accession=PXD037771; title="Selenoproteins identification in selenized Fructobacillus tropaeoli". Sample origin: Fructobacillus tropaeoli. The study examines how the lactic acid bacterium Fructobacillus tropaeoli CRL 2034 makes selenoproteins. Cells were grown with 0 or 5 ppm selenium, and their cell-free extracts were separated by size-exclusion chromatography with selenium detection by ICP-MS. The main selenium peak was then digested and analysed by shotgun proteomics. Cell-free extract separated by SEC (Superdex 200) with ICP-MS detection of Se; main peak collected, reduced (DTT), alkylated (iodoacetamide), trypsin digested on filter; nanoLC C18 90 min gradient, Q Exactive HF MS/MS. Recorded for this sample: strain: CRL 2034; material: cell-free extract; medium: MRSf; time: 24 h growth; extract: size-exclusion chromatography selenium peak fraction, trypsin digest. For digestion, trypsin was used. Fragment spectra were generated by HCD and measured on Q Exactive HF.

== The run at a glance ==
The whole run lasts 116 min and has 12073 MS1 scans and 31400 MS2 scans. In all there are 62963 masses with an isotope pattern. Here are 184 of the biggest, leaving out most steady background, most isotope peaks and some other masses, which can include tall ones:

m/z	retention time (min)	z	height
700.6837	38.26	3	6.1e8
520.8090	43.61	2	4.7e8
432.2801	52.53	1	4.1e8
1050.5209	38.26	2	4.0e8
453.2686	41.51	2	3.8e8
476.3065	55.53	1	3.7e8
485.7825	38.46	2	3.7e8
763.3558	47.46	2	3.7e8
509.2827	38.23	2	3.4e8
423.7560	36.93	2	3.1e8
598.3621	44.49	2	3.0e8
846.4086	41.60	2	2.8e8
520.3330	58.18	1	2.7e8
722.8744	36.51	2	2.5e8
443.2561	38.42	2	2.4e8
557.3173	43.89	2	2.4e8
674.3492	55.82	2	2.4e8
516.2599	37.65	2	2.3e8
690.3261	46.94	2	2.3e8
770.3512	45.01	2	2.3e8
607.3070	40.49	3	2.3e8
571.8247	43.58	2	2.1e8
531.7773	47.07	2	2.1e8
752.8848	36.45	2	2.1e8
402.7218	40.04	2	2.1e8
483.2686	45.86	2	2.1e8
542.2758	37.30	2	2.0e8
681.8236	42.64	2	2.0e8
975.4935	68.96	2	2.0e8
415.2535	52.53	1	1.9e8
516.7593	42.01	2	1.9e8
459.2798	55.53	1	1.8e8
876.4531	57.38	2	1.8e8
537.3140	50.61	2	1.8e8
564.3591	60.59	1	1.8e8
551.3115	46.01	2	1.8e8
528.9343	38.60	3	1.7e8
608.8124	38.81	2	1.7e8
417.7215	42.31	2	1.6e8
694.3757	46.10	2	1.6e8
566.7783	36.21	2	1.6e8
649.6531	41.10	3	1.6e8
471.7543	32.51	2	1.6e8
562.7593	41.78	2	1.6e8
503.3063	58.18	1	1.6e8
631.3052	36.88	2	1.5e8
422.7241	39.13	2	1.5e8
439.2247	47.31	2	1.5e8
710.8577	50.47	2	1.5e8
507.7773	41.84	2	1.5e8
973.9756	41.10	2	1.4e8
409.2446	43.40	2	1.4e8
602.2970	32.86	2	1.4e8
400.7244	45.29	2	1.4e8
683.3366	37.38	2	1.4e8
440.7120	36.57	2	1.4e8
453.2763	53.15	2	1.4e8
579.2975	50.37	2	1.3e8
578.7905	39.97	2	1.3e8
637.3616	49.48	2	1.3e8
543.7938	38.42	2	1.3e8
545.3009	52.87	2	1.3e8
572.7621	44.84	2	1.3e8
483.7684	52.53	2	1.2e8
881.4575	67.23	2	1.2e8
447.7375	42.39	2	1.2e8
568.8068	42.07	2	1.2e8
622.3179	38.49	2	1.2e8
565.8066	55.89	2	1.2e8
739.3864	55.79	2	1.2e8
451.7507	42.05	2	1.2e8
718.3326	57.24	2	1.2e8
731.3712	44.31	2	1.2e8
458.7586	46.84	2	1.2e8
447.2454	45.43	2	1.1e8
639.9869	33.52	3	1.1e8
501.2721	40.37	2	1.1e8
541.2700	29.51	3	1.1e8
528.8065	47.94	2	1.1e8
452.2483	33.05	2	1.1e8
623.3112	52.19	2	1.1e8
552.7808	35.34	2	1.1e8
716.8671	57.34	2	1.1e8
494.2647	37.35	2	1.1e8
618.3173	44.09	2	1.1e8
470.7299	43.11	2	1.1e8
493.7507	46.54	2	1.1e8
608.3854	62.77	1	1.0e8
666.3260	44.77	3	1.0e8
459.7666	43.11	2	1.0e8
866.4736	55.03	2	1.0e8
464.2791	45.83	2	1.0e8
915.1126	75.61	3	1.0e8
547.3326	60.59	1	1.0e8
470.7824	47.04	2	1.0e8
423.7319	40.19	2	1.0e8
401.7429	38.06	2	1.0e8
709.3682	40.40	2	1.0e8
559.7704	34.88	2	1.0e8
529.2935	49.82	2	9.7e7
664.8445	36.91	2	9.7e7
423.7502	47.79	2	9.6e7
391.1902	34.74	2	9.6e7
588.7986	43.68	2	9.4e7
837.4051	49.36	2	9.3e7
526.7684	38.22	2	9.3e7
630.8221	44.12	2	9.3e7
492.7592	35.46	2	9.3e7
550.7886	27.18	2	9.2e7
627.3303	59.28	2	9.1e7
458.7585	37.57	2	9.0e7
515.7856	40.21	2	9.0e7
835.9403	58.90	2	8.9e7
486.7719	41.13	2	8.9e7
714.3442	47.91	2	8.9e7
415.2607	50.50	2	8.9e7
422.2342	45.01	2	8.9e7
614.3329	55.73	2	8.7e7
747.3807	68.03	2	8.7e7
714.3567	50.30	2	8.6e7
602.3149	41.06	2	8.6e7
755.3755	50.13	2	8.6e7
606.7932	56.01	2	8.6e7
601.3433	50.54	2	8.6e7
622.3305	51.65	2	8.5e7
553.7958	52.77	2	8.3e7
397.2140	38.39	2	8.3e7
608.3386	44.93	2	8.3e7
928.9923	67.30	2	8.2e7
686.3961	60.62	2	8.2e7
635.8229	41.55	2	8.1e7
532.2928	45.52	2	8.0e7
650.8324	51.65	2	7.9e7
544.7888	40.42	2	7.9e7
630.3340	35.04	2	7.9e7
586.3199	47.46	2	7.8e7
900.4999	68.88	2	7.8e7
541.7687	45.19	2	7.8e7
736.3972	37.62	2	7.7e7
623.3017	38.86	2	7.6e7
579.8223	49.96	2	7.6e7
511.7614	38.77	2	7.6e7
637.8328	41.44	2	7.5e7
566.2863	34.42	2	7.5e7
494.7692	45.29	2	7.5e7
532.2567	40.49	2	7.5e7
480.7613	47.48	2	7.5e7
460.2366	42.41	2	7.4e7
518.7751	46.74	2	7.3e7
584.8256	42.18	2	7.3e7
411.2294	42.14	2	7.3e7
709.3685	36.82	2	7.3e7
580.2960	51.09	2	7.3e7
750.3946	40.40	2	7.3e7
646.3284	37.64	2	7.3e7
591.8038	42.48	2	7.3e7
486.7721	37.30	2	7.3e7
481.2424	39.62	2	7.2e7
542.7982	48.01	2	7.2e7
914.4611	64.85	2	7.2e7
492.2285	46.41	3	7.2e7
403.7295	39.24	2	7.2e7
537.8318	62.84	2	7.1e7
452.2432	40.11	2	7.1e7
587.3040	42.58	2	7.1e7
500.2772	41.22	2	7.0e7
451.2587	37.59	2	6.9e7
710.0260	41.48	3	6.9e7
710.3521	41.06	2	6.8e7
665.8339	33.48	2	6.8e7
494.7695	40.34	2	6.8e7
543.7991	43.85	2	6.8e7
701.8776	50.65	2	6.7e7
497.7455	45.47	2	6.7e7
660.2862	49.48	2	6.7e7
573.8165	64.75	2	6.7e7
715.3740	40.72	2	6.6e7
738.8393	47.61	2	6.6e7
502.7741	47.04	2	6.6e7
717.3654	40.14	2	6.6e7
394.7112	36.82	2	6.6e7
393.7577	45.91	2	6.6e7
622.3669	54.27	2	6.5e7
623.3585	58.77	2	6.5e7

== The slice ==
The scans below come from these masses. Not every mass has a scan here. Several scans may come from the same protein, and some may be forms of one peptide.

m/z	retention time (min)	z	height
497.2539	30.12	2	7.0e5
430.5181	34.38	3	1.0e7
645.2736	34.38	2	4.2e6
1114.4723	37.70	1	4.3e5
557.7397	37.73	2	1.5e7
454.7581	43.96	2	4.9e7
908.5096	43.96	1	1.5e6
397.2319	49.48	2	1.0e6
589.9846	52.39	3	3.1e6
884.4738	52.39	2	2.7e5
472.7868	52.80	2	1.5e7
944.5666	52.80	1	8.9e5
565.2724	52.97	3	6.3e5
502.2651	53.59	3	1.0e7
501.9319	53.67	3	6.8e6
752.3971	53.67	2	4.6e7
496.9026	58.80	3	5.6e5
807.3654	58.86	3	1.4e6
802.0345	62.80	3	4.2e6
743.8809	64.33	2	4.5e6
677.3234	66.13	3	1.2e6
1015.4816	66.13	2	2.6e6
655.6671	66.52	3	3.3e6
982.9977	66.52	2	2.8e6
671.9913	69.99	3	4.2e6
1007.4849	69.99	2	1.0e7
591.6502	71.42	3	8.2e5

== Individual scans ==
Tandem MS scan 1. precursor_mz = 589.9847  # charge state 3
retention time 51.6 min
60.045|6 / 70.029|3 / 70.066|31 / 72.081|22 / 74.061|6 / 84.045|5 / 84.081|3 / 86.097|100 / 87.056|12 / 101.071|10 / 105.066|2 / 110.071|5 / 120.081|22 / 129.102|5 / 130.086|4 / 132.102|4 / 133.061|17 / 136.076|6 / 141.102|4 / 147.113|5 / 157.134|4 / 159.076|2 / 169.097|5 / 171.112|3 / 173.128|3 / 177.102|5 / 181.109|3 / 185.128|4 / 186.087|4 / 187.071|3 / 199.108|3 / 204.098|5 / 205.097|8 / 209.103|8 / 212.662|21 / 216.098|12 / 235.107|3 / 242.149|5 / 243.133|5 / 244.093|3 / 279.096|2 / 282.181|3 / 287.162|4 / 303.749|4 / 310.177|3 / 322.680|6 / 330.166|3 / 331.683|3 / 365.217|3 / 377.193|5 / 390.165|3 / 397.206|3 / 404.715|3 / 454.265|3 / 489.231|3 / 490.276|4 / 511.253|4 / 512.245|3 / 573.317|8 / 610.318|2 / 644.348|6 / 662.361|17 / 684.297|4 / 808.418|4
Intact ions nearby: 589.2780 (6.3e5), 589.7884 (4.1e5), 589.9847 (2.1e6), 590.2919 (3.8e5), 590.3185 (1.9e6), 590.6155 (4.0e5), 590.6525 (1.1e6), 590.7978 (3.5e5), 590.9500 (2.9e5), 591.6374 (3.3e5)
Fragment matches: 60.045 imm S; 70.066 imm P; 72.081 imm V; 74.061 y(1)++; 84.081 imm K-NH3; 86.097 imm L/I; 87.056 imm N; 110.071 imm H; 129.102 y(1)-H2O; 130.086 y(1)-NH3; 136.076 imm Y; 141.102 int(AP-CO); 147.113 y(1); 157.134 int(AL-CO); 169.097 int(AP); 181.109 a(2); 185.128 int(AL); 186.087 int(AN); 199.108 y(3)++; 209.103 b(2); 282.181 int(PAL); 287.162 b(6)-H2O++; 310.177 y(2); 322.680 b(7)-H2O++; 331.683 b(7)++; 377.193 b(4); 397.206 y(3); 404.715 y(7)++; 454.265 int(PALTA); 490.276 b(5); 511.253 y(4); 573.317 b(6)-H2O; 610.318 y(5); 644.348 b(7)-H2O; 662.361 b(7); 808.418 y(7)
Proposed sequence: HAPALTALANPTVNSYK
Conf.: high
Source protein: Glutamine synthetase (FTRO_0021440, A0A3F3GY18)

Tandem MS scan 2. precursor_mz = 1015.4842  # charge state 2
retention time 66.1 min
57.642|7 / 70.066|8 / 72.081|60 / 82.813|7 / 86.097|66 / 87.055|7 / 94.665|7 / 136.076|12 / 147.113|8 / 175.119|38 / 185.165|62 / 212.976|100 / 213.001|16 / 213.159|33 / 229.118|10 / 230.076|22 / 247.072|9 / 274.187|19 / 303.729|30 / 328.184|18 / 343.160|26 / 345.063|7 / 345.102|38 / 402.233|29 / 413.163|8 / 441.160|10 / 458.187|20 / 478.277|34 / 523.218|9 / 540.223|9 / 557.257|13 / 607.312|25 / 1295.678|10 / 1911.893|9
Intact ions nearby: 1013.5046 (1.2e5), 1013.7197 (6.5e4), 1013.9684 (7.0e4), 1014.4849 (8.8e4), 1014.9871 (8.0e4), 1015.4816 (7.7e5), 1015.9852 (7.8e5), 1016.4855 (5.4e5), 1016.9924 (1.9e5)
Fragment matches: 72.081 imm V; 86.097 imm L/I; 87.055 imm N; 175.119 y(1); 185.165 a(2); 213.159 b(2); 229.118 int(LD); 230.076 int(DN); 274.187 y(2); 328.184 b(3); 343.160 int(LDN); 345.102 int(DND); 458.187 int(LDND); 478.277 y(4); 523.218 int(DLM(ox)F); 540.223 b(5)-NH3; 557.257 b(5); 607.312 y(5)
Proposed sequence: VLDNDLM(ox)FDGSSIEGFVR
Conf.: fairly high
Source protein: Glutamine synthetase (FTRO_0021440, A0A3F3GY18)

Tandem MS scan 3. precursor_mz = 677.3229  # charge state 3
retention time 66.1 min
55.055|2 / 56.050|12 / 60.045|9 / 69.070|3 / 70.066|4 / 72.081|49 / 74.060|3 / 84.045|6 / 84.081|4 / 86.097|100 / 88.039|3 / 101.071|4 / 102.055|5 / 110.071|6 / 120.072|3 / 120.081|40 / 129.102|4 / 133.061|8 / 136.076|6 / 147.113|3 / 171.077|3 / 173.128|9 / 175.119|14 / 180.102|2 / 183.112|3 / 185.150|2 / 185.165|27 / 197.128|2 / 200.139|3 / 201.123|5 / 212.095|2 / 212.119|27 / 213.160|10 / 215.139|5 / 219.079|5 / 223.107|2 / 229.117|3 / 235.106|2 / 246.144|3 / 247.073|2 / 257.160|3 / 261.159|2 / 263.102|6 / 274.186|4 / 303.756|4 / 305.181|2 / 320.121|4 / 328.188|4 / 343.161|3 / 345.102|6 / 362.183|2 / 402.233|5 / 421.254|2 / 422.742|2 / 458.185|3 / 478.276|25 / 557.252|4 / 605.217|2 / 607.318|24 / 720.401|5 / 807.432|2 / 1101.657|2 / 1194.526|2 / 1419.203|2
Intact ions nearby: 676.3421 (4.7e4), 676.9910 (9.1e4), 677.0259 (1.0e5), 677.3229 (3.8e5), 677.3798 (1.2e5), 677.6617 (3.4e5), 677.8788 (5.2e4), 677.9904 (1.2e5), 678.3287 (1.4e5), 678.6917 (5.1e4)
The same neutral mass as scan 2, in a different charge state and at about the same time. Shared peaks include that scan's b(2), b(3), b(5), y(1), y(2), y(4) and y(5).
Fragment matches: 60.045 imm S; 72.081 imm V; 84.045 imm E-H2O; 86.097 imm L/I; 88.039 imm D; 102.055 imm E; 120.081 imm F; 173.128 int(SI-CO); 175.119 y(1); 183.112 int(SI-H2O); 185.165 a(2); 201.123 int(SI); 213.160 b(2); 229.117 int(LD); 235.106 int(FD-CO); 257.160 y(2)-NH3; 263.102 int(FD); 274.186 y(2); 320.121 int(FDG); 328.188 b(3); 343.161 int(LDN); 345.102 int(DND); 421.254 y(3); 458.185 int(LDND); 478.276 y(4); 557.252 b(5); 607.318 y(5); 720.401 y(6); 807.432 y(7)
Proposed sequence: VLDNDLM(ox)FDGSSIEGFVR
Conf.: high
Source protein: Glutamine synthetase (FTRO_0021440, A0A3F3GY18)

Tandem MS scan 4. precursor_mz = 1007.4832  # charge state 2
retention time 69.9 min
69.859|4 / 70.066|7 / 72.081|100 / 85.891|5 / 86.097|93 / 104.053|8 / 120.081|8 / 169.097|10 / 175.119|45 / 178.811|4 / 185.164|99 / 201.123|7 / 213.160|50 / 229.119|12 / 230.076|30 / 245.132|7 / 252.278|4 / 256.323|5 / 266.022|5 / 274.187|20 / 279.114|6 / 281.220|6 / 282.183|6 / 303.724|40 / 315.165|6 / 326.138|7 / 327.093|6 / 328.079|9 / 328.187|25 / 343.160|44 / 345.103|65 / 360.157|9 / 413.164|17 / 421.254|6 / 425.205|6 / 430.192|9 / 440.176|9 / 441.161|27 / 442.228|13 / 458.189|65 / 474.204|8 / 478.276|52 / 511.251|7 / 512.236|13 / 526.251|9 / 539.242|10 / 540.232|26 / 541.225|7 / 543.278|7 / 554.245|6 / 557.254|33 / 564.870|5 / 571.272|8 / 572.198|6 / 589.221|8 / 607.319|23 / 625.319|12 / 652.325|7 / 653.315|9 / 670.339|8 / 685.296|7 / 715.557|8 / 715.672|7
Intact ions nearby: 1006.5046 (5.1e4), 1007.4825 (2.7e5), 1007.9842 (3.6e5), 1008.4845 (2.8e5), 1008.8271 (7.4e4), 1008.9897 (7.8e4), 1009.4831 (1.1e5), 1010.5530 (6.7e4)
Relative to scan 3, the neutral mass is about 16.00 Da lighter. Recurring here: that scan's b(2), b(3), b(5), y(1), y(2), y(3), y(4) and y(5).
Fragment matches: 72.081 imm V; 86.097 imm L/I; 104.053 imm M; 120.081 imm F; 175.119 y(1); 185.164 a(2); 201.123 int(SI); 213.160 b(2); 229.119 int(LD); 230.076 int(DN); 245.132 int(LM); 274.187 y(2); 279.114 int(MF); 328.187 b(3); 343.160 int(LDN); 345.103 int(DND); 360.157 int(DLM); 421.254 y(3); 425.205 b(4)-NH3; 442.228 b(4); 458.189 int(LDND); 474.204 int(NDLM); 478.276 y(4); 539.242 b(5)-H2O; 540.232 b(5)-NH3; 557.254 b(5); 607.319 y(5); 652.325 b(6)-H2O; 653.315 b(6)-NH3; 670.339 b(6)
Proposed sequence: VLDNDLMFDGSSIEGFVR
Conf.: high
Source protein: Glutamine synthetase (FTRO_0021440, A0A3F3GY18)

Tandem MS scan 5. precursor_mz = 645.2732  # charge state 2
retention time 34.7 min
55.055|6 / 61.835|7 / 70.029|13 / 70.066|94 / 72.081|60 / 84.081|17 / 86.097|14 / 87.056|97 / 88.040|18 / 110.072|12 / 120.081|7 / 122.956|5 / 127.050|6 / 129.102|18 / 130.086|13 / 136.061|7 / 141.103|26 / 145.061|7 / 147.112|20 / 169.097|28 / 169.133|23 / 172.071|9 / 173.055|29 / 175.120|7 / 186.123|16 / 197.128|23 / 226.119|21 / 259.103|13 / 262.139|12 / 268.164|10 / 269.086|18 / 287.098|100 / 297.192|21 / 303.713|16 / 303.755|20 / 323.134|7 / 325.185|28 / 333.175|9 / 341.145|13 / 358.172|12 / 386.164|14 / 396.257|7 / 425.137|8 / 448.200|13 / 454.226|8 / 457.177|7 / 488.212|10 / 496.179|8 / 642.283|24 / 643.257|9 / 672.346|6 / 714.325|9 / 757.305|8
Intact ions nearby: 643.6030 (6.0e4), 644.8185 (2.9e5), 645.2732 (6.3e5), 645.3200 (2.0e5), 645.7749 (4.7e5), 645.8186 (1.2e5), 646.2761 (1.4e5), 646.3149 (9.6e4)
Fragment matches: 72.081 imm V; 84.081 imm K-NH3; 87.056 imm N; 88.040 a(1); 110.072 imm H; 120.081 imm F; 129.102 y(1)-H2O; 130.086 y(1)-NH3; 145.061 a(2); 147.112 y(1); 173.055 b(2); 259.103 a(3); 262.139 y(2); 269.086 b(3)-H2O; 287.098 b(3); 333.175 y(3); 358.172 a(4); 386.164 b(4); 425.137 int(DGHD); 448.200 y(4); 457.177 int(FDGH); 642.283 y(6); 757.305 y(7)
Proposed sequence: DGNVFDGHDADK
Conf.: high
Source protein: Glutamine synthetase (FTRO_0021440, A0A3F3GY18)

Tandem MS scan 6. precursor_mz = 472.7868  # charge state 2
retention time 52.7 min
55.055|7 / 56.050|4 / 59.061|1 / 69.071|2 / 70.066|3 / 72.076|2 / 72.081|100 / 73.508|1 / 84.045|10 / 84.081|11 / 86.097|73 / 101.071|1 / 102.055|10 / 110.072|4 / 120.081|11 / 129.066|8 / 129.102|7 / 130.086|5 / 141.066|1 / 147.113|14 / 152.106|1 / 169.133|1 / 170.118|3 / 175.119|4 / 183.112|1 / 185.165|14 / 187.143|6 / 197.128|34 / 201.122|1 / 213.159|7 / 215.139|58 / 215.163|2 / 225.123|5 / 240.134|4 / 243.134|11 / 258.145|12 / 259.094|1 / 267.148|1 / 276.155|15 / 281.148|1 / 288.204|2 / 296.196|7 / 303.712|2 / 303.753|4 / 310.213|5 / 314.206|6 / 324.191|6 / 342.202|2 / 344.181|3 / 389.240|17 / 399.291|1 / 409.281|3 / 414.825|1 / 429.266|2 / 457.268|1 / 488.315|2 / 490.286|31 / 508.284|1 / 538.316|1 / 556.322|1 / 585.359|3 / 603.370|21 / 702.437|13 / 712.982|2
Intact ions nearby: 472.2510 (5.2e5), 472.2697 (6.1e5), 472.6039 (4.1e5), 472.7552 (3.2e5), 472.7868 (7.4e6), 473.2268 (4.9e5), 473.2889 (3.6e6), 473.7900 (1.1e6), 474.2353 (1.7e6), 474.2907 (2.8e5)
Fragment matches: 72.081 imm V; 84.045 imm E-H2O; 84.081 imm K-NH3; 86.097 imm L/I; 102.055 a(1); 129.102 y(1)-H2O; 130.086 y(1)-NH3; 147.113 y(1); 185.165 int(IV-CO); 213.159 int(IV); 215.139 a(2); 225.123 b(2)-H2O; 243.134 b(2); 258.145 y(2)-H2O; 276.155 y(2); 314.206 a(3); 324.191 b(3)-H2O; 342.202 b(3); 344.181 int(TLE); 389.240 y(3); 457.268 int(LTLE); 490.286 y(4); 585.359 y(5)-H2O; 603.370 y(5); 702.437 y(6)
Proposed sequence: EIVLTLEK
Conf.: high
Source protein: Glutamine synthetase (FTRO_0021440, A0A3F3GY18)

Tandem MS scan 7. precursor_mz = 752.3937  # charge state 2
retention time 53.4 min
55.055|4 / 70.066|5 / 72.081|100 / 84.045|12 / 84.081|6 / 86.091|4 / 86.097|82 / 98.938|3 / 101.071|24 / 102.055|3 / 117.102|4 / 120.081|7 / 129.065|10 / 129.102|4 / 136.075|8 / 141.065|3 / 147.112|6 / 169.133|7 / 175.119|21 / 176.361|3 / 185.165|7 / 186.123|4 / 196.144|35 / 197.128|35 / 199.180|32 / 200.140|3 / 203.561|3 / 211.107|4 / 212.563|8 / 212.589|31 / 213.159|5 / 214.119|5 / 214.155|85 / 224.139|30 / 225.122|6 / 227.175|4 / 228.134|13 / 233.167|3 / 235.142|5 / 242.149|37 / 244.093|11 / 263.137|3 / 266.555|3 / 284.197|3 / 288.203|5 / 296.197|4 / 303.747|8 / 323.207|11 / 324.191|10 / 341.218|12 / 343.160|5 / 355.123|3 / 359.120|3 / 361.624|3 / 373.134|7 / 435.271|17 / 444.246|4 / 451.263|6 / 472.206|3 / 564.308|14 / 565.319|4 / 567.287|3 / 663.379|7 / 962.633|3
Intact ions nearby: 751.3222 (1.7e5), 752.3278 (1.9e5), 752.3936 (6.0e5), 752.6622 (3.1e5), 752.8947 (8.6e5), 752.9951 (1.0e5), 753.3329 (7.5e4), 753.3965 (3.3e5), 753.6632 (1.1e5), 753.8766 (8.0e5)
Fragment matches: 72.081 imm V; 84.045 imm E-H2O; 86.097 imm L/I; 101.071 a(1); 102.055 imm E; 120.081 imm F; 175.119 y(1); 185.165 int(IV-CO); 200.140 int(VQ-CO); 213.159 int(IV); 214.155 a(2); 224.139 b(2)-H2O; 225.122 b(2)-NH3; 228.134 int(VQ); 242.149 b(2); 244.093 int(QD); 288.203 y(2); 323.207 b(3)-H2O; 324.191 b(3)-NH3; 341.218 b(3); 343.160 int(VQD); 355.123 int(QDE-H2O); 373.134 int(QDE); 435.271 y(3); 451.263 b(4)-H2O; 472.206 int(VQDE); 564.308 y(4); 663.379 y(5)
Proposed sequence: QIVQDEQVEFIR
Conf.: high
Source protein: Glutamine synthetase (FTRO_0021440, A0A3F3GY18)

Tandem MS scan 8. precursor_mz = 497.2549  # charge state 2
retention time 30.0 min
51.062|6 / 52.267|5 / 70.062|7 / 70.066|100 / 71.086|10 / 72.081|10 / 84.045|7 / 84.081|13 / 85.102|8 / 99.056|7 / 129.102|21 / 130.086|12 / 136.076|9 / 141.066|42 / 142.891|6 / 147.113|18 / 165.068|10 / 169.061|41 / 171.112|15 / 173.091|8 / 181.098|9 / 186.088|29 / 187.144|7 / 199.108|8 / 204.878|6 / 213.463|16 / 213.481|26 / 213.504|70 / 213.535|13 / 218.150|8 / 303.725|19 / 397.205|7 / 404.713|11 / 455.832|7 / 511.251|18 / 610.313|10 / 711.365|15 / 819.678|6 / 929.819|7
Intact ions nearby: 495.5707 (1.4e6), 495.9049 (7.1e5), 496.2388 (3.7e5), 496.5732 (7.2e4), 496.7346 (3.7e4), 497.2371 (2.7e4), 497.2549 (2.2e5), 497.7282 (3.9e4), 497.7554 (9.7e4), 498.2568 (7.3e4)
Against scan 1, the neutral mass is about 774.44 Da lighter. The peaks in common include that scan's y(1), y(3), y(4), y(5) and y(7)++.
Fragment matches: 70.066 imm P; 72.081 imm V; 84.081 imm K-NH3; 129.102 y(1)-H2O; 130.086 y(1)-NH3; 136.076 imm Y; 147.113 y(1); 169.061 b(2)-NH3; 171.112 int(PT-CO); 181.098 int(PT-H2O); 186.088 b(2); 199.108 int(PT); 397.205 y(3); 404.713 y(7)++; 511.251 y(4); 610.313 y(5); 711.365 y(6)
Proposed sequence: ANPTVNSYK
Conf.: high
Source protein: Glutamine synthetase (FTRO_0021440, A0A3F3GY18)

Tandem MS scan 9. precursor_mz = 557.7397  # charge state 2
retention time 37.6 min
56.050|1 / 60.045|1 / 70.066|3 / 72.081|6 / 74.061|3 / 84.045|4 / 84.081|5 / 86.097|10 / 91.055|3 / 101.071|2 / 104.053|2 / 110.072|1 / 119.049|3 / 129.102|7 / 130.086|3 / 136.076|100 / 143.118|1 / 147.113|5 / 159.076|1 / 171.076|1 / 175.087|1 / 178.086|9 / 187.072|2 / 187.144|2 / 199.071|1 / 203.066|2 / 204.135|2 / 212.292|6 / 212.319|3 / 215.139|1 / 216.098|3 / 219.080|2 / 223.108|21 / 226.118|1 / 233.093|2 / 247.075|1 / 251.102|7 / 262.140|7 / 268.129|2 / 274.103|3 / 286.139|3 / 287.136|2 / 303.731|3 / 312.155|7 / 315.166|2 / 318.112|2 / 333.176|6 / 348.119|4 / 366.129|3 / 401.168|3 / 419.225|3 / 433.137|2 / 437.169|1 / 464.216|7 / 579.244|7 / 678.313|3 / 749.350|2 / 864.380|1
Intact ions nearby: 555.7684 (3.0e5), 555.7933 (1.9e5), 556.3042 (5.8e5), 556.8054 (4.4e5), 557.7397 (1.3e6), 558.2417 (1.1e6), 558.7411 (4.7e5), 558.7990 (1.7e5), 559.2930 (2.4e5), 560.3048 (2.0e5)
Fragment matches: 60.045 imm S; 72.081 imm V; 84.081 imm K-NH3; 104.053 imm M; 129.102 y(1)-H2O; 130.086 y(1)-NH3; 136.076 imm Y; 147.113 y(1); 159.076 int(DA-CO); 187.072 int(DA); 203.066 int(SD); 219.080 int(DM-CO); 223.108 a(2); 233.093 b(2)-H2O; 247.075 int(DM); 251.102 b(2); 262.140 y(2); 274.103 int(SDA); 286.139 int(DAV); 315.166 y(3)-H2O; 318.112 int(DMA); 333.176 y(3); 348.119 b(3)-H2O; 366.129 b(3); 401.168 int(DAVD); 433.137 int(DMAD); 437.169 b(4); 464.216 y(4); 579.244 y(5); 678.313 y(6); 749.350 y(7); 864.380 y(8)
Proposed sequence: YSDAVDMADK
Conf.: high
Source protein: Glutamine synthetase (FTRO_0021440, A0A3F3GY18)

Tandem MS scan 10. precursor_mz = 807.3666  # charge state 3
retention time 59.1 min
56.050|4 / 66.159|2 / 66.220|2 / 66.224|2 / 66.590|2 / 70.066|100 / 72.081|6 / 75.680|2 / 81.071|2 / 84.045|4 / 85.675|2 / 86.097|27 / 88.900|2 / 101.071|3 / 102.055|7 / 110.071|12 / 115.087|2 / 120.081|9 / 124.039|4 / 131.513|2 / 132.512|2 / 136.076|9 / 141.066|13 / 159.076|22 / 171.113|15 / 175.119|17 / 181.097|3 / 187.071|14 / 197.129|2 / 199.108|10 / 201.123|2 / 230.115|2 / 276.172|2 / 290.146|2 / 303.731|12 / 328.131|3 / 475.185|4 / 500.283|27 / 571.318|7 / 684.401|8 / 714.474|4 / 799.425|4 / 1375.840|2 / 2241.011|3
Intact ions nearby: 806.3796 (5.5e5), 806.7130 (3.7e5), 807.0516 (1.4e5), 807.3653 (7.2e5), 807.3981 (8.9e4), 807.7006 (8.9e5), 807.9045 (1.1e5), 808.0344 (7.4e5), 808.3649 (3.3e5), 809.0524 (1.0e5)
Fragment matches: 70.066 imm P; 84.045 imm E-H2O; 86.097 imm L/I; 102.055 imm E; 110.071 imm H; 120.081 imm F; 136.076 imm Y; 159.076 a(2); 171.113 int(PT-CO); 175.119 y(1); 181.097 int(PT-H2O); 187.071 b(2); 199.108 int(PT); 290.146 y(2); 475.185 int(EPTM(ox)); 500.283 y(4); 571.318 y(5); 684.401 y(6); 799.425 y(7)
Proposed sequence: GEPTM(ox)ELNDHGNYFDLAPLDR
Conf.: fairly high
Source protein: Glutamine synthetase (FTRO_0021440, A0A3F3GY18)

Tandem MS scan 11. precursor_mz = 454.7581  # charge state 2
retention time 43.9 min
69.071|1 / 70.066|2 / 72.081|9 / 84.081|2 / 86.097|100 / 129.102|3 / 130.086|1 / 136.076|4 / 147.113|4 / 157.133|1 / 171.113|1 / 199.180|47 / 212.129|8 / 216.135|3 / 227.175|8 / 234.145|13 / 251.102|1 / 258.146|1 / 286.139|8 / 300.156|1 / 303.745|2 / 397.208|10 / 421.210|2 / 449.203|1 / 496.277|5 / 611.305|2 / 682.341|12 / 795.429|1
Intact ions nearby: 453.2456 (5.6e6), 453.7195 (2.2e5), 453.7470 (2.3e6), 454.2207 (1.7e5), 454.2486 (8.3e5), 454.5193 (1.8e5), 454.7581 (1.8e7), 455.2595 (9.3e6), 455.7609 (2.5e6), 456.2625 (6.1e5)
Fragment matches: 72.081 imm V; 84.081 imm K-NH3; 86.097 imm L/I; 129.102 y(1)-H2O; 130.086 y(1)-NH3; 136.076 imm Y; 147.113 y(1); 199.180 a(2); 216.135 y(2)-H2O; 227.175 b(2); 234.145 y(2); 251.102 int(YS); 286.139 int(ADV); 300.156 int(IAD); 397.208 y(3); 449.203 int(ADVY); 496.277 y(4); 611.305 y(5); 682.341 y(6); 795.429 y(7)
Proposed sequence: LIADVYSK
Conf.: high
Source protein: Glutamine synthetase (FTRO_0021440, A0A3F3GY18)

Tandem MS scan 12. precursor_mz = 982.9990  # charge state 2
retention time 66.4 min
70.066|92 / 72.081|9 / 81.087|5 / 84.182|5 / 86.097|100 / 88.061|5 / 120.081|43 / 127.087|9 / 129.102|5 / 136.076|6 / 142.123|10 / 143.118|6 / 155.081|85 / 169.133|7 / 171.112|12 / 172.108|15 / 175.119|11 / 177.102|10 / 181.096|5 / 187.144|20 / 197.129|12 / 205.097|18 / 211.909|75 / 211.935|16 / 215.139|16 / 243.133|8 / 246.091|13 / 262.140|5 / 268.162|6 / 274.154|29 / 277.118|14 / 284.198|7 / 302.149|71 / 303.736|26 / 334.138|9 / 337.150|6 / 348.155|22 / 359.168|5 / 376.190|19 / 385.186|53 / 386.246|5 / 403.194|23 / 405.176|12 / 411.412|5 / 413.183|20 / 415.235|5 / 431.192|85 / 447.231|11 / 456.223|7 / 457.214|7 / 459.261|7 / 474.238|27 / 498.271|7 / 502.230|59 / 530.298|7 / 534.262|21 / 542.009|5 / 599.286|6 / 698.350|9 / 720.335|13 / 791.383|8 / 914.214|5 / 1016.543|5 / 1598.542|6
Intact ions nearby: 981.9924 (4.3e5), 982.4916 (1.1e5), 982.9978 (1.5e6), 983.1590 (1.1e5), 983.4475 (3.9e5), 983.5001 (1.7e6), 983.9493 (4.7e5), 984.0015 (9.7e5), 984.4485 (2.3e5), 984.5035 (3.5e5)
Fragment matches: 70.066 imm P; 72.081 imm V; 86.097 imm L/I; 120.081 imm F; 136.076 imm Y; 175.119 y(1); 187.144 a(2); 197.129 b(2)-H2O; 215.139 b(2); 284.198 a(3); 302.149 int(PGF); 334.138 int(GFE); 348.155 int(FEA); 359.168 y(3)-NH3; 376.190 y(3); 405.176 int(GFEA); 431.192 int(PGFE); 447.231 y(4); 459.261 int(PVYV); 498.271 b(5)-H2O; 502.230 int(PGFEA); 530.298 int(PVYVA); 534.262 y(5); 599.286 int(PGFEAP); 698.350 b(7)-H2O; 720.335 y(6); 791.383 y(7)
Proposed sequence: LTPGFEAPVYVAWSASNR
Conf.: fairly high
Source protein: Glutamine synthetase (FTRO_0021440, A0A3F3GY18)

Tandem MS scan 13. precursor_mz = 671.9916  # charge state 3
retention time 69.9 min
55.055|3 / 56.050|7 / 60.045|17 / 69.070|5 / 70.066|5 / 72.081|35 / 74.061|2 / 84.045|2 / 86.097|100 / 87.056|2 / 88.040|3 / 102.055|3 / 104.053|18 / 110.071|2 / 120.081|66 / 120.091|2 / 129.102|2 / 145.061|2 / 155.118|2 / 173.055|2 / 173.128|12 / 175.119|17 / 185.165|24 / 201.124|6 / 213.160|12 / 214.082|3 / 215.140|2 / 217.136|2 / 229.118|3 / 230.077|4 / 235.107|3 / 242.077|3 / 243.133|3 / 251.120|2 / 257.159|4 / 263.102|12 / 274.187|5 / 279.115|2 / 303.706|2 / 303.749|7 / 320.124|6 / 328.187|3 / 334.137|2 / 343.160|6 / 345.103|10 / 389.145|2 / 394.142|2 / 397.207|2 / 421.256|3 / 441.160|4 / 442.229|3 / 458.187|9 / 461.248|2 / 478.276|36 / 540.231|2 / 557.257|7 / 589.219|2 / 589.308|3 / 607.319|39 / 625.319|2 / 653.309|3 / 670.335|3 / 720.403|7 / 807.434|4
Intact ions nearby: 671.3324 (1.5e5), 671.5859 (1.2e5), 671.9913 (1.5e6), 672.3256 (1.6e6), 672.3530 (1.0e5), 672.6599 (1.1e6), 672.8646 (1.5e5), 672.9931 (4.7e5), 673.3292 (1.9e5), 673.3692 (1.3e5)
The same neutral mass as scan 4, at another charge and at about the same time. The peaks in common include scan 4's b(4), b(5), b(6), y(1), y(2), y(3), y(4) and y(5).
Fragment matches: 60.045 imm S; 72.081 imm V; 84.045 imm E-H2O; 86.097 imm L/I; 87.056 imm N; 88.040 imm D; 102.055 imm E; 104.053 imm M; 120.081 imm F; 145.061 int(GS); 173.055 int(DG); 173.128 int(SI-CO); 175.119 y(1); 185.165 a(2); 201.124 int(SI); 213.160 b(2); 215.140 int(IE-CO); 229.118 int(LD); 230.077 int(DN); 235.107 int(FD-CO); 243.133 int(IE); 251.120 int(MF-CO); 257.159 y(2)-NH3; 263.102 int(FD); 274.187 y(2); 279.115 int(MF); 320.124 int(FDG); 328.187 b(3); 334.137 int(EGF); 343.160 int(LDN); 345.103 int(DND); 394.142 int(MFD); 421.256 y(3); 442.229 b(4); 458.187 int(LDND); 461.248 y(4)-NH3; 478.276 y(4); 540.231 b(5)-NH3; 557.257 b(5); 589.308 y(5)-H2O; 607.319 y(5); 653.309 b(6)-NH3; 670.335 b(6); 720.403 y(6); 807.434 y(7)
Proposed sequence: VLDNDLMFDGSSIEGFVR
Conf.: high
Source protein: Glutamine synthetase (FTRO_0021440, A0A3F3GY18)

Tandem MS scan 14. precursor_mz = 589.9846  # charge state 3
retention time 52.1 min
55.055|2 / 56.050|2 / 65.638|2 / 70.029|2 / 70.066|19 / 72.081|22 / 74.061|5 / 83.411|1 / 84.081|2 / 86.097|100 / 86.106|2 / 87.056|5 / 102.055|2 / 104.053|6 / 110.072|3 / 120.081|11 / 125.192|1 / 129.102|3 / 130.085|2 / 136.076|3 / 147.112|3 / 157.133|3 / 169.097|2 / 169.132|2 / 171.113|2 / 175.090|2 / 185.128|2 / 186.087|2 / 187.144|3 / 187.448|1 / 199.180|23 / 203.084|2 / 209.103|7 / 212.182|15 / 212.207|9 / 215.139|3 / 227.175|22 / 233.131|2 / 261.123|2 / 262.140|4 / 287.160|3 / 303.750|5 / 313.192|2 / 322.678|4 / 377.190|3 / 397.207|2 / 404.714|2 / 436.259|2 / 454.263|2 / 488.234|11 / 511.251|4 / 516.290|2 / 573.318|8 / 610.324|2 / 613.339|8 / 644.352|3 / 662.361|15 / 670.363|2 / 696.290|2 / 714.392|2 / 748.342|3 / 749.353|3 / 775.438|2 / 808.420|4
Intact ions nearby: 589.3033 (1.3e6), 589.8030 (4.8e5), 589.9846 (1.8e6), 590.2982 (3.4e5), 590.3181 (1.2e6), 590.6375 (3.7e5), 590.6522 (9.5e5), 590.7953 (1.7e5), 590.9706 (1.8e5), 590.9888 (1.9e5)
Same precursor as scan 1. Shared peaks include scan 1's b(7), y(1), y(1)++, y(3), y(4), y(5), y(7) and y(7)++.
Fragment matches: 70.066 imm P; 72.081 imm V; 74.061 y(1)++; 84.081 imm K-NH3; 86.097 imm L/I; 87.056 imm N; 110.072 imm H; 129.102 y(1)-H2O; 130.085 y(1)-NH3; 136.076 imm Y; 147.112 y(1); 157.133 int(AL-CO); 169.097 int(AP); 185.128 int(AL); 186.087 int(AN); 187.144 int(LT-CO); 209.103 b(2); 215.139 int(LT); 287.160 b(6)-H2O++; 322.678 b(7)-H2O++; 377.190 b(4); 397.207 y(3); 404.714 y(7)++; 454.263 int(PALTA); 511.251 y(4); 573.318 b(6)-H2O; 610.324 y(5); 644.352 b(7)-H2O; 662.361 b(7); 775.438 b(8); 808.420 y(7)
Proposed sequence: HAPALTALANPTVNSYK
Conf.: high
Source protein: Glutamine synthetase (FTRO_0021440, A0A3F3GY18)

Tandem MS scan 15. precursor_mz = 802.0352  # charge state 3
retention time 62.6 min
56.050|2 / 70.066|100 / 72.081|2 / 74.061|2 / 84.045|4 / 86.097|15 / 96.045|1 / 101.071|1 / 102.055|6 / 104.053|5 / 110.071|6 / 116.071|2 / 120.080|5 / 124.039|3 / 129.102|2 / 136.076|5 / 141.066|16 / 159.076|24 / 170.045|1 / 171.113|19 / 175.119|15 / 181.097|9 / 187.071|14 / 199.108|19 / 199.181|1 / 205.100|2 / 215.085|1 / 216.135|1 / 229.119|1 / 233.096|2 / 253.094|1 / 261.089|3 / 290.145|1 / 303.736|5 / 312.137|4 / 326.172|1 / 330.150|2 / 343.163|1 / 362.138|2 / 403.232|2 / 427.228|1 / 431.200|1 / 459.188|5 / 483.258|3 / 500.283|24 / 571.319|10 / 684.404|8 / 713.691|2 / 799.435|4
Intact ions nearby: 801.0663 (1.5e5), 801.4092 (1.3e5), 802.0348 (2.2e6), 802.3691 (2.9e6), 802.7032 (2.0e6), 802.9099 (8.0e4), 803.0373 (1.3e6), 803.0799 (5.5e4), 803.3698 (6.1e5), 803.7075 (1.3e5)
Compared with scan 10, this peptide measures about 15.99 Da lighter. Shared peaks include scan 10's b(2), y(1), y(2), y(4), y(5), y(6) and y(7).
Fragment matches: 70.066 imm P; 74.061 imm T; 84.045 imm E-H2O; 86.097 imm L/I; 102.055 imm E; 104.053 imm M; 110.071 imm H; 120.080 imm F; 136.076 imm Y; 159.076 a(2); 171.113 int(PT-CO); 175.119 y(1); 181.097 int(PT-H2O); 187.071 b(2); 199.108 int(PT); 205.100 int(TM-CO); 215.085 int(TM-H2O); 229.119 int(DL); 233.096 int(TM); 253.094 int(DH); 261.089 int(ME); 290.145 y(2); 312.137 int(PTM-H2O); 326.172 int(PLD); 330.150 int(PTM); 343.163 int(LND); 362.138 int(TME); 403.232 y(3); 459.188 int(EPTM); 483.258 y(4)-NH3; 500.283 y(4); 571.319 y(5); 684.404 y(6); 799.435 y(7)
Proposed sequence: GEPTMELNDHGNYFDLAPLDR
Conf.: fairly high
Source protein: Glutamine synthetase (FTRO_0021440, A0A3F3GY18)

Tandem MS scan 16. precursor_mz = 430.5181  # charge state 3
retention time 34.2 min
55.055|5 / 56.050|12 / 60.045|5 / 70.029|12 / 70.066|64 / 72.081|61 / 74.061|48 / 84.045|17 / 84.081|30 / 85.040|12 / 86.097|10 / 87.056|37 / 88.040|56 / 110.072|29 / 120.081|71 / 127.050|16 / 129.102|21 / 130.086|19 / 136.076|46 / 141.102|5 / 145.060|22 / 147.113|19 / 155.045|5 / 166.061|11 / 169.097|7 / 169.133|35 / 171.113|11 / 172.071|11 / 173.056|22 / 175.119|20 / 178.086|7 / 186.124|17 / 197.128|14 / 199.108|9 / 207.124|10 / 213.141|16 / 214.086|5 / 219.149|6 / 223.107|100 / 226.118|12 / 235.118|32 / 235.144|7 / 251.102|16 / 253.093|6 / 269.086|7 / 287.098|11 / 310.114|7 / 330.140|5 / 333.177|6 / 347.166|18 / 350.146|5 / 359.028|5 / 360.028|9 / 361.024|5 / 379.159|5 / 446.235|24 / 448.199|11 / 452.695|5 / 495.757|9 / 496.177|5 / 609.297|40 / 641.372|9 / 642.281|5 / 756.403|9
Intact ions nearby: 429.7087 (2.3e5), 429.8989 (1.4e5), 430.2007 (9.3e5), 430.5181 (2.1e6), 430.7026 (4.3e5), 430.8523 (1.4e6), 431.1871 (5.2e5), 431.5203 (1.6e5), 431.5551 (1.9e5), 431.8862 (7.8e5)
The same neutral mass as scan 5, at another charge and at about the same time. Shared peaks include that scan's b(2), b(3), y(1), y(3), y(4) and y(6).
Fragment matches: 72.081 imm V; 74.061 y(1)++; 84.081 imm K-NH3; 87.056 imm N; 88.040 a(1); 110.072 imm H; 120.081 imm F; 129.102 y(1)-H2O; 130.086 y(1)-NH3; 145.060 a(2); 147.113 y(1); 155.045 b(2)-H2O; 173.056 b(2); 269.086 b(3)-H2O; 287.098 b(3); 310.114 int(DGH); 333.177 y(3); 379.159 y(7)++; 448.199 y(4); 452.695 y(8)++; 642.281 y(6)
Proposed sequence: DGNVFDGHDADK
Conf.: high
Source protein: Glutamine synthetase (FTRO_0021440, A0A3F3GY18)

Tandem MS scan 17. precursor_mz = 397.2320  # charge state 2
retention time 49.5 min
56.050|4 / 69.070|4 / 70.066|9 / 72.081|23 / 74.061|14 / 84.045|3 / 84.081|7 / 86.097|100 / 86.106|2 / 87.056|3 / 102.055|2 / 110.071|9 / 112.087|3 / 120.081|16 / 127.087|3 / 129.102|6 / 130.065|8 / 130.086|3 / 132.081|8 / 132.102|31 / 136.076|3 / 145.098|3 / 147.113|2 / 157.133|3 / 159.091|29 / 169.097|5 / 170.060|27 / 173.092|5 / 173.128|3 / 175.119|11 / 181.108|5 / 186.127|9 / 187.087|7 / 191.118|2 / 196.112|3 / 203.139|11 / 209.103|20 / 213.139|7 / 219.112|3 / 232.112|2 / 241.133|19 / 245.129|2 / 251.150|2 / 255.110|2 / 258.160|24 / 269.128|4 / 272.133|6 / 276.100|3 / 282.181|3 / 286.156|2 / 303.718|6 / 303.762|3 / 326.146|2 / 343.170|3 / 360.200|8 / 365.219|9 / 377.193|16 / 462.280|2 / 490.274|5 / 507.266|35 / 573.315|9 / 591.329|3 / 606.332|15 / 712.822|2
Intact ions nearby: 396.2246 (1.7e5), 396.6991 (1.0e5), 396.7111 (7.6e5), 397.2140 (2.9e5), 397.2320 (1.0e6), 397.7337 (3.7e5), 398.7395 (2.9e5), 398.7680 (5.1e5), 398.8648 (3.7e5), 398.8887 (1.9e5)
Compared with scan 1, this peptide measures about 974.48 Da lighter. Shared peaks include that scan's b(2), b(4) and b(5).
Fragment matches: 70.066 imm P; 74.061 imm T; 86.097 imm L/I; 110.071 imm H; 132.102 y(1); 181.108 a(2); 203.139 y(2); 209.103 b(2); 282.181 int(PAL); 377.193 b(4); 462.280 a(5); 490.274 b(5); 573.315 b(6)-H2O; 591.329 b(6)
Proposed sequence: HAPALTAL
Conf.: fairly high
Source protein: Glutamine synthetase (FTRO_0021440, A0A3F3GY18)

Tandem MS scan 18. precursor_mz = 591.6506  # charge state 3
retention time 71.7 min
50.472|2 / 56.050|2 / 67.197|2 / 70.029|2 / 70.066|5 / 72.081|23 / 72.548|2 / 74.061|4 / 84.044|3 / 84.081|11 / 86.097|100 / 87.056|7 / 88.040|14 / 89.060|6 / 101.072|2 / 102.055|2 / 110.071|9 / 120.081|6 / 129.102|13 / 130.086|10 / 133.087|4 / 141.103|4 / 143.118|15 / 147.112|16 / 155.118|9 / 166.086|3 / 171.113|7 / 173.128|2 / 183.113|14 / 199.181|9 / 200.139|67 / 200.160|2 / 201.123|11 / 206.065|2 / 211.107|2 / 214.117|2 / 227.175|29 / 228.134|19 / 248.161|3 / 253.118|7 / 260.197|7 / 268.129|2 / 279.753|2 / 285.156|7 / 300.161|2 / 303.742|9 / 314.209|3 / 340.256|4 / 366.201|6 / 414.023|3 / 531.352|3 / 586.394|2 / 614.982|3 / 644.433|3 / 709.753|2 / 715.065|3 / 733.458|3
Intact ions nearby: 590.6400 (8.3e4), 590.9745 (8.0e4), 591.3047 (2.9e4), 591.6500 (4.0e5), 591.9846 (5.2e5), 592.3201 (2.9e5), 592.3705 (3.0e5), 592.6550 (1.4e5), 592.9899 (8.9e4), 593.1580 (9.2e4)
Fragment matches: 72.081 imm V; 74.061 y(1)++; 84.081 imm K-NH3; 86.097 imm L/I; 87.056 a(1); 88.040 imm D; 110.071 imm H; 120.081 imm F; 129.102 y(1)-H2O; 130.086 y(1)-NH3; 143.118 int(LG-CO); 147.112 y(1); 171.113 int(LG); 173.128 int(LS-CO); 183.113 int(LS-H2O); 200.139 a(2); 201.123 int(LS); 211.107 b(2)-NH3; 214.117 int(GGV); 228.134 b(2); 260.197 y(2); 268.129 b(3)-NH3; 285.156 b(3); 586.394 y(6); 733.458 y(7)
Proposed sequence: NLGLSDTAMHFLGGVLK
Conf.: fairly high
Source protein: Glutamine synthetase (FTRO_0021440, A0A3F3GY18)

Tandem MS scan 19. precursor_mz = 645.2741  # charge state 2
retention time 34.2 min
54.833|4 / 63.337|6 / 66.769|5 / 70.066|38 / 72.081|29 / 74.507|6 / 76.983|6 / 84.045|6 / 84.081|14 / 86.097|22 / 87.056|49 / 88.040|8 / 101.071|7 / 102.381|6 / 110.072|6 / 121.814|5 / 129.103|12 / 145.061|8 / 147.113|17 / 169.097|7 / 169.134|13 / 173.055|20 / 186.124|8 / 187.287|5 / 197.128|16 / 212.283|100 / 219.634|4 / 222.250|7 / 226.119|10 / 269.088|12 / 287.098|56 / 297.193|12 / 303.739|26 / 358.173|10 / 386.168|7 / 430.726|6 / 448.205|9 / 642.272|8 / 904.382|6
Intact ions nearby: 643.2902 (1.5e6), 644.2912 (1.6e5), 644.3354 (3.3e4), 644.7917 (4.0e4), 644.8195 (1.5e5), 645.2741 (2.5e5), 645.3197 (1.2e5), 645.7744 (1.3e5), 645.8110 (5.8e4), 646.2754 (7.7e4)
The same neutral mass as scan 16, at another charge and at about the same time. Shared peaks include scan 16's b(2), b(3), y(1) and y(4).
Fragment matches: 72.081 imm V; 84.081 imm K-NH3; 87.056 imm N; 88.040 a(1); 110.072 imm H; 129.103 y(1)-H2O; 145.061 a(2); 147.113 y(1); 173.055 b(2); 269.088 b(3)-H2O; 287.098 b(3); 358.173 a(4); 386.168 b(4); 448.205 y(4); 904.382 y(8)
Proposed sequence: DGNVFDGHDADK
Conf.: high
Source protein: Glutamine synthetase (FTRO_0021440, A0A3F3GY18)

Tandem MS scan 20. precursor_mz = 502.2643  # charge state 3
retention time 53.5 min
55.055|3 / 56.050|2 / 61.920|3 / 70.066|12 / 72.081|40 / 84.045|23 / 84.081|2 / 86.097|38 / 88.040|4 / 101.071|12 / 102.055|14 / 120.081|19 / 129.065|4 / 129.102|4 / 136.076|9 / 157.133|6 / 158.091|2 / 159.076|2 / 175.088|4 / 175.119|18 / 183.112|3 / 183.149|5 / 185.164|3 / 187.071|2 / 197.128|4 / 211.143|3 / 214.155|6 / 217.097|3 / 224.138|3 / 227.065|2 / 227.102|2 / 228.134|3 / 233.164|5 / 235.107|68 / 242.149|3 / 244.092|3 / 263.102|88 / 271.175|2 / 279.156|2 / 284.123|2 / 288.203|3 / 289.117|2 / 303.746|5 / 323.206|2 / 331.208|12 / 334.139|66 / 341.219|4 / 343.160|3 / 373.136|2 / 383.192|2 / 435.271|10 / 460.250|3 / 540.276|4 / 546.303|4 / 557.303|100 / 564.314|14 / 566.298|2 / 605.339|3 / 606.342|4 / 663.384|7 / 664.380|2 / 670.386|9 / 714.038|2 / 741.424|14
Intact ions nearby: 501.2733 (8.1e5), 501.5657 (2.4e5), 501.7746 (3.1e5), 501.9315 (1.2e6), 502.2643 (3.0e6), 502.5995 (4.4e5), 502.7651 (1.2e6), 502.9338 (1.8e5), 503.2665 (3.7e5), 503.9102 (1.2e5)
Fragment matches: 72.081 imm V; 84.045 imm E-H2O; 86.097 imm L/I; 88.040 imm D; 101.071 a(1); 102.055 imm E; 120.081 imm F; 158.091 y(1)-NH3; 175.119 y(1); 214.155 a(2); 224.138 b(2)-H2O; 242.149 b(2); 271.175 y(2)-NH3; 288.203 y(2); 323.206 b(3)-H2O; 341.219 b(3); 343.160 int(VQD); 373.136 int(QDE); 435.271 y(3); 546.303 y(4)-H2O; 564.314 y(4); 566.298 b(5)-H2O; 663.384 y(5)
Proposed sequence: QIVQDEQVEFIR isolated at M+1
Conf.: fairly high
Source protein: Glutamine synthetase (FTRO_0021440, A0A3F3GY18)

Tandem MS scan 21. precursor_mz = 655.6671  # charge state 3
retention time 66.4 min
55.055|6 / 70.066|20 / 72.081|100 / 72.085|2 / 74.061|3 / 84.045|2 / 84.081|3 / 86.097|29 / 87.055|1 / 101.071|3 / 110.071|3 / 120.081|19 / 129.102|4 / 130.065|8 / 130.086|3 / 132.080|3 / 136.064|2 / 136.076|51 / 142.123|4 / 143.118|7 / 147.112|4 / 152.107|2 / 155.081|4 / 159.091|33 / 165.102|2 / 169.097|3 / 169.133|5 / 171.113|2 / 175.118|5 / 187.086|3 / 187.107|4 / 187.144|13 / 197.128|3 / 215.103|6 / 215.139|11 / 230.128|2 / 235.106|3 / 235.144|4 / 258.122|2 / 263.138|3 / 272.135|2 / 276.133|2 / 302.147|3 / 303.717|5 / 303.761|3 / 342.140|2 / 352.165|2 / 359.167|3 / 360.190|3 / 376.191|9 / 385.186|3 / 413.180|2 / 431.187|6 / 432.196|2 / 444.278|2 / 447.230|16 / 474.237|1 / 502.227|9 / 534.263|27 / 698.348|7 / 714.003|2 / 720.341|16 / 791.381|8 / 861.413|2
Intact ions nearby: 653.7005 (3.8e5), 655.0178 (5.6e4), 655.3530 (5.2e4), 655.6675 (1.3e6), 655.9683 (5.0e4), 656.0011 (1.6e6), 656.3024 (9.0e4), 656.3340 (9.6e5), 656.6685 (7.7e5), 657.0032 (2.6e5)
Same neutral mass as scan 12, in a different charge state and at about the same time. The peaks in common include scan 12's b(2), y(1), y(3), y(4), y(5), y(6) and y(7).
Fragment matches: 70.066 imm P; 72.081 imm V; 74.061 imm T; 84.045 imm E-H2O; 86.097 imm L/I; 87.055 imm N; 120.081 imm F; 136.076 imm Y; 143.118 int(VA-CO); 155.081 int(PG); 159.091 imm W; 169.097 int(AP); 171.113 int(VA); 175.118 y(1); 187.144 a(2); 197.128 b(2)-H2O; 215.139 b(2); 230.128 int(AW-CO); 235.144 int(VY-CO); 258.122 int(AW); 263.138 int(VY); 272.135 y(2)-NH3; 302.147 int(PGF); 352.165 y(6)-NH3++; 359.167 y(3)-NH3; 360.190 int(PVY); 376.191 y(3); 447.230 y(4); 502.227 int(PGFEA); 534.263 y(5); 698.348 b(7)-H2O; 720.341 y(6); 791.381 y(7)
Proposed sequence: LTPGFEAPVYVAWSASNR
Conf.: fairly high
Source protein: Glutamine synthetase (FTRO_0021440, A0A3F3GY18)

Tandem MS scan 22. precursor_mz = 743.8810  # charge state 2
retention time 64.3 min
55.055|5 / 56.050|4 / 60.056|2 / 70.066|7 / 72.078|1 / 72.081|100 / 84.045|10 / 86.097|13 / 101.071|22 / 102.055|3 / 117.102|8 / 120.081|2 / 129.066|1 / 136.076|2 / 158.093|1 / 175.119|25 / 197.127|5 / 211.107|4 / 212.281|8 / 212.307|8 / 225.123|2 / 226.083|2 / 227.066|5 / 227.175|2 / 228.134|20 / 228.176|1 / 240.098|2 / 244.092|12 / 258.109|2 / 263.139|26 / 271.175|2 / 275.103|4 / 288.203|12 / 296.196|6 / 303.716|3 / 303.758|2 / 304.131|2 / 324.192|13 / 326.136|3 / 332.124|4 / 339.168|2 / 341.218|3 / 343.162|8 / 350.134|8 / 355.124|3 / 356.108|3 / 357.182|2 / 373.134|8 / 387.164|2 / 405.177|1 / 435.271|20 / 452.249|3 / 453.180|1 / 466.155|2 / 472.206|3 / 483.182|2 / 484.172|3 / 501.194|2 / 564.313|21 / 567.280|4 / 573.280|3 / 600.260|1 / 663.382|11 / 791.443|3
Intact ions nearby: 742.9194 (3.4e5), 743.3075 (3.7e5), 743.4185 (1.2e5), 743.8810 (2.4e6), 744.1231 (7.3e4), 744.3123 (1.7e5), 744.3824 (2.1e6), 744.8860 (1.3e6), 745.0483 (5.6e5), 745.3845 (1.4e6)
Against scan 7, the neutral mass is about 17.03 Da lighter. Shared peaks include scan 7's y(1), y(2), y(3), y(4) and y(5). Shifted by that mass: scan 7's b(2) to 225.123, b(3) to 324.192.
Fragment matches: 72.081 imm V; 84.045 a(1); 86.097 imm L/I; 101.071 imm Q; 102.055 imm E; 120.081 imm F; 158.093 y(1)-NH3; 175.119 y(1); 197.127 a(2); 225.123 b(2); 228.134 int(VQ); 240.098 int(EQ-H2O); 244.092 int(QD); 258.109 int(EQ); 271.175 y(2)-NH3; 288.203 y(2); 296.196 a(3); 324.192 b(3); 341.218 int(IVQ); 343.162 int(VQD); 355.124 int(QDE-H2O); 373.134 int(QDE); 435.271 y(3); 452.249 b(4); 472.206 int(VQDE); 501.194 int(QDEQ); 564.313 y(4); 567.280 b(5); 573.280 y(9)-H2O++; 663.382 y(5); 791.443 y(6)
Proposed sequence: (pyro)-QIVQDEQVEFIR
Conf.: high
Source protein: Glutamine synthetase (FTRO_0021440, A0A3F3GY18)

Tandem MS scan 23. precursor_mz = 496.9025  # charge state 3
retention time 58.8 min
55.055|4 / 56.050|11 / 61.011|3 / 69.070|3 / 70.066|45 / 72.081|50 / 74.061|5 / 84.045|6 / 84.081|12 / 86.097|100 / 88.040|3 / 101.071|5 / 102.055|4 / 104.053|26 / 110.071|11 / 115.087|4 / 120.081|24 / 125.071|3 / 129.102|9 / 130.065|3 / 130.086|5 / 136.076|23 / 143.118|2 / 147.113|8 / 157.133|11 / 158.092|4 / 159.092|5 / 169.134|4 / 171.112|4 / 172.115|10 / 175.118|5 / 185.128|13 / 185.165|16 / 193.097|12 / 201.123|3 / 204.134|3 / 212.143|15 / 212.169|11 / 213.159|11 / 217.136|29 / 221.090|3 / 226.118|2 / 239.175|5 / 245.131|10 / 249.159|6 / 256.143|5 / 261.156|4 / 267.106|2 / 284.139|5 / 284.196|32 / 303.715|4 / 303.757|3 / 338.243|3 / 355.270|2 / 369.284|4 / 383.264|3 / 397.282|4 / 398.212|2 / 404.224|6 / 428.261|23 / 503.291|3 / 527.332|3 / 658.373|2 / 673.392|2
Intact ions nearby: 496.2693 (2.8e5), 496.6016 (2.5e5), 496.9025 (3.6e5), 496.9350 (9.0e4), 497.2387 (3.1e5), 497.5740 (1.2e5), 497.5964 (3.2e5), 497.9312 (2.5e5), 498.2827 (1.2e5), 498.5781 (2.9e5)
Fragment matches: none
Proposed sequence: unidentified

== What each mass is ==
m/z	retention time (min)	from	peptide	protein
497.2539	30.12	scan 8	ANPTVNSYK	Glutamine synthetase (A0A3F3GY18)
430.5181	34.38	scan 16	DGNVFDGHDADK	Glutamine synthetase (A0A3F3GY18)
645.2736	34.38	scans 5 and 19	DGNVFDGHDADK	Glutamine synthetase (A0A3F3GY18)
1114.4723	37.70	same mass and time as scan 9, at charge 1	YSDAVDMADK	Glutamine synthetase (A0A3F3GY18)
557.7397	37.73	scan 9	YSDAVDMADK	Glutamine synthetase (A0A3F3GY18)
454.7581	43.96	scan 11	LIADVYSK	Glutamine synthetase (A0A3F3GY18)
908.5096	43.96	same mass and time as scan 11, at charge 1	LIADVYSK	Glutamine synthetase (A0A3F3GY18)
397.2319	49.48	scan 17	HAPALTAL	Glutamine synthetase (A0A3F3GY18)
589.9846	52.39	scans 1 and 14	HAPALTALANPTVNSYK	Glutamine synthetase (A0A3F3GY18)
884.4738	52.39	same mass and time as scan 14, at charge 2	HAPALTALANPTVNSYK	Glutamine synthetase (A0A3F3GY18)
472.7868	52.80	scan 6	EIVLTLEK	Glutamine synthetase (A0A3F3GY18)
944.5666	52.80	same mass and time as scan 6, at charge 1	EIVLTLEK	Glutamine synthetase (A0A3F3GY18)
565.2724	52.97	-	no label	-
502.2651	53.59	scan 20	QIVQDEQVEFIR isolated at M+1	Glutamine synthetase (A0A3F3GY18)
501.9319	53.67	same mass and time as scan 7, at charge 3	QIVQDEQVEFIR	Glutamine synthetase (A0A3F3GY18)
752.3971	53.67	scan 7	QIVQDEQVEFIR	Glutamine synthetase (A0A3F3GY18)
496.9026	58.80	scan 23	no label	-
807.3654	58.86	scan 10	GEPTM(ox)ELNDHGNYFDLAPLDR	Glutamine synthetase (A0A3F3GY18)
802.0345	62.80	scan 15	GEPTMELNDHGNYFDLAPLDR	Glutamine synthetase (A0A3F3GY18)
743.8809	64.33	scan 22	(pyro)-QIVQDEQVEFIR	Glutamine synthetase (A0A3F3GY18)
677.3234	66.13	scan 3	VLDNDLM(ox)FDGSSIEGFVR	Glutamine synthetase (A0A3F3GY18)
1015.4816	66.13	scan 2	VLDNDLM(ox)FDGSSIEGFVR	Glutamine synthetase (A0A3F3GY18)
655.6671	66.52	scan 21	LTPGFEAPVYVAWSASNR	Glutamine synthetase (A0A3F3GY18)
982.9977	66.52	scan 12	LTPGFEAPVYVAWSASNR	Glutamine synthetase (A0A3F3GY18)
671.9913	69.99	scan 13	VLDNDLMFDGSSIEGFVR	Glutamine synthetase (A0A3F3GY18)
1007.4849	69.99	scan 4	VLDNDLMFDGSSIEGFVR	Glutamine synthetase (A0A3F3GY18)
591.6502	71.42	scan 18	NLGLSDTAMHFLGGVLK	Glutamine synthetase (A0A3F3GY18)

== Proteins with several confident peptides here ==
- Scans 1, 2, 3, 4, 5, 6, 7, 8, 9, 10, 11, 12, 13, 14, 15, 16, 17, 18, 19, 20, 21 and 22: 12 peptides of Glutamine synthetase (FTRO_0021440, A0A3F3GY18). These scans cover residues 13-24, 47-64, 96-103, 148-168, 175-182, 205-214, 258-303 and 305-322 of its 450 residues.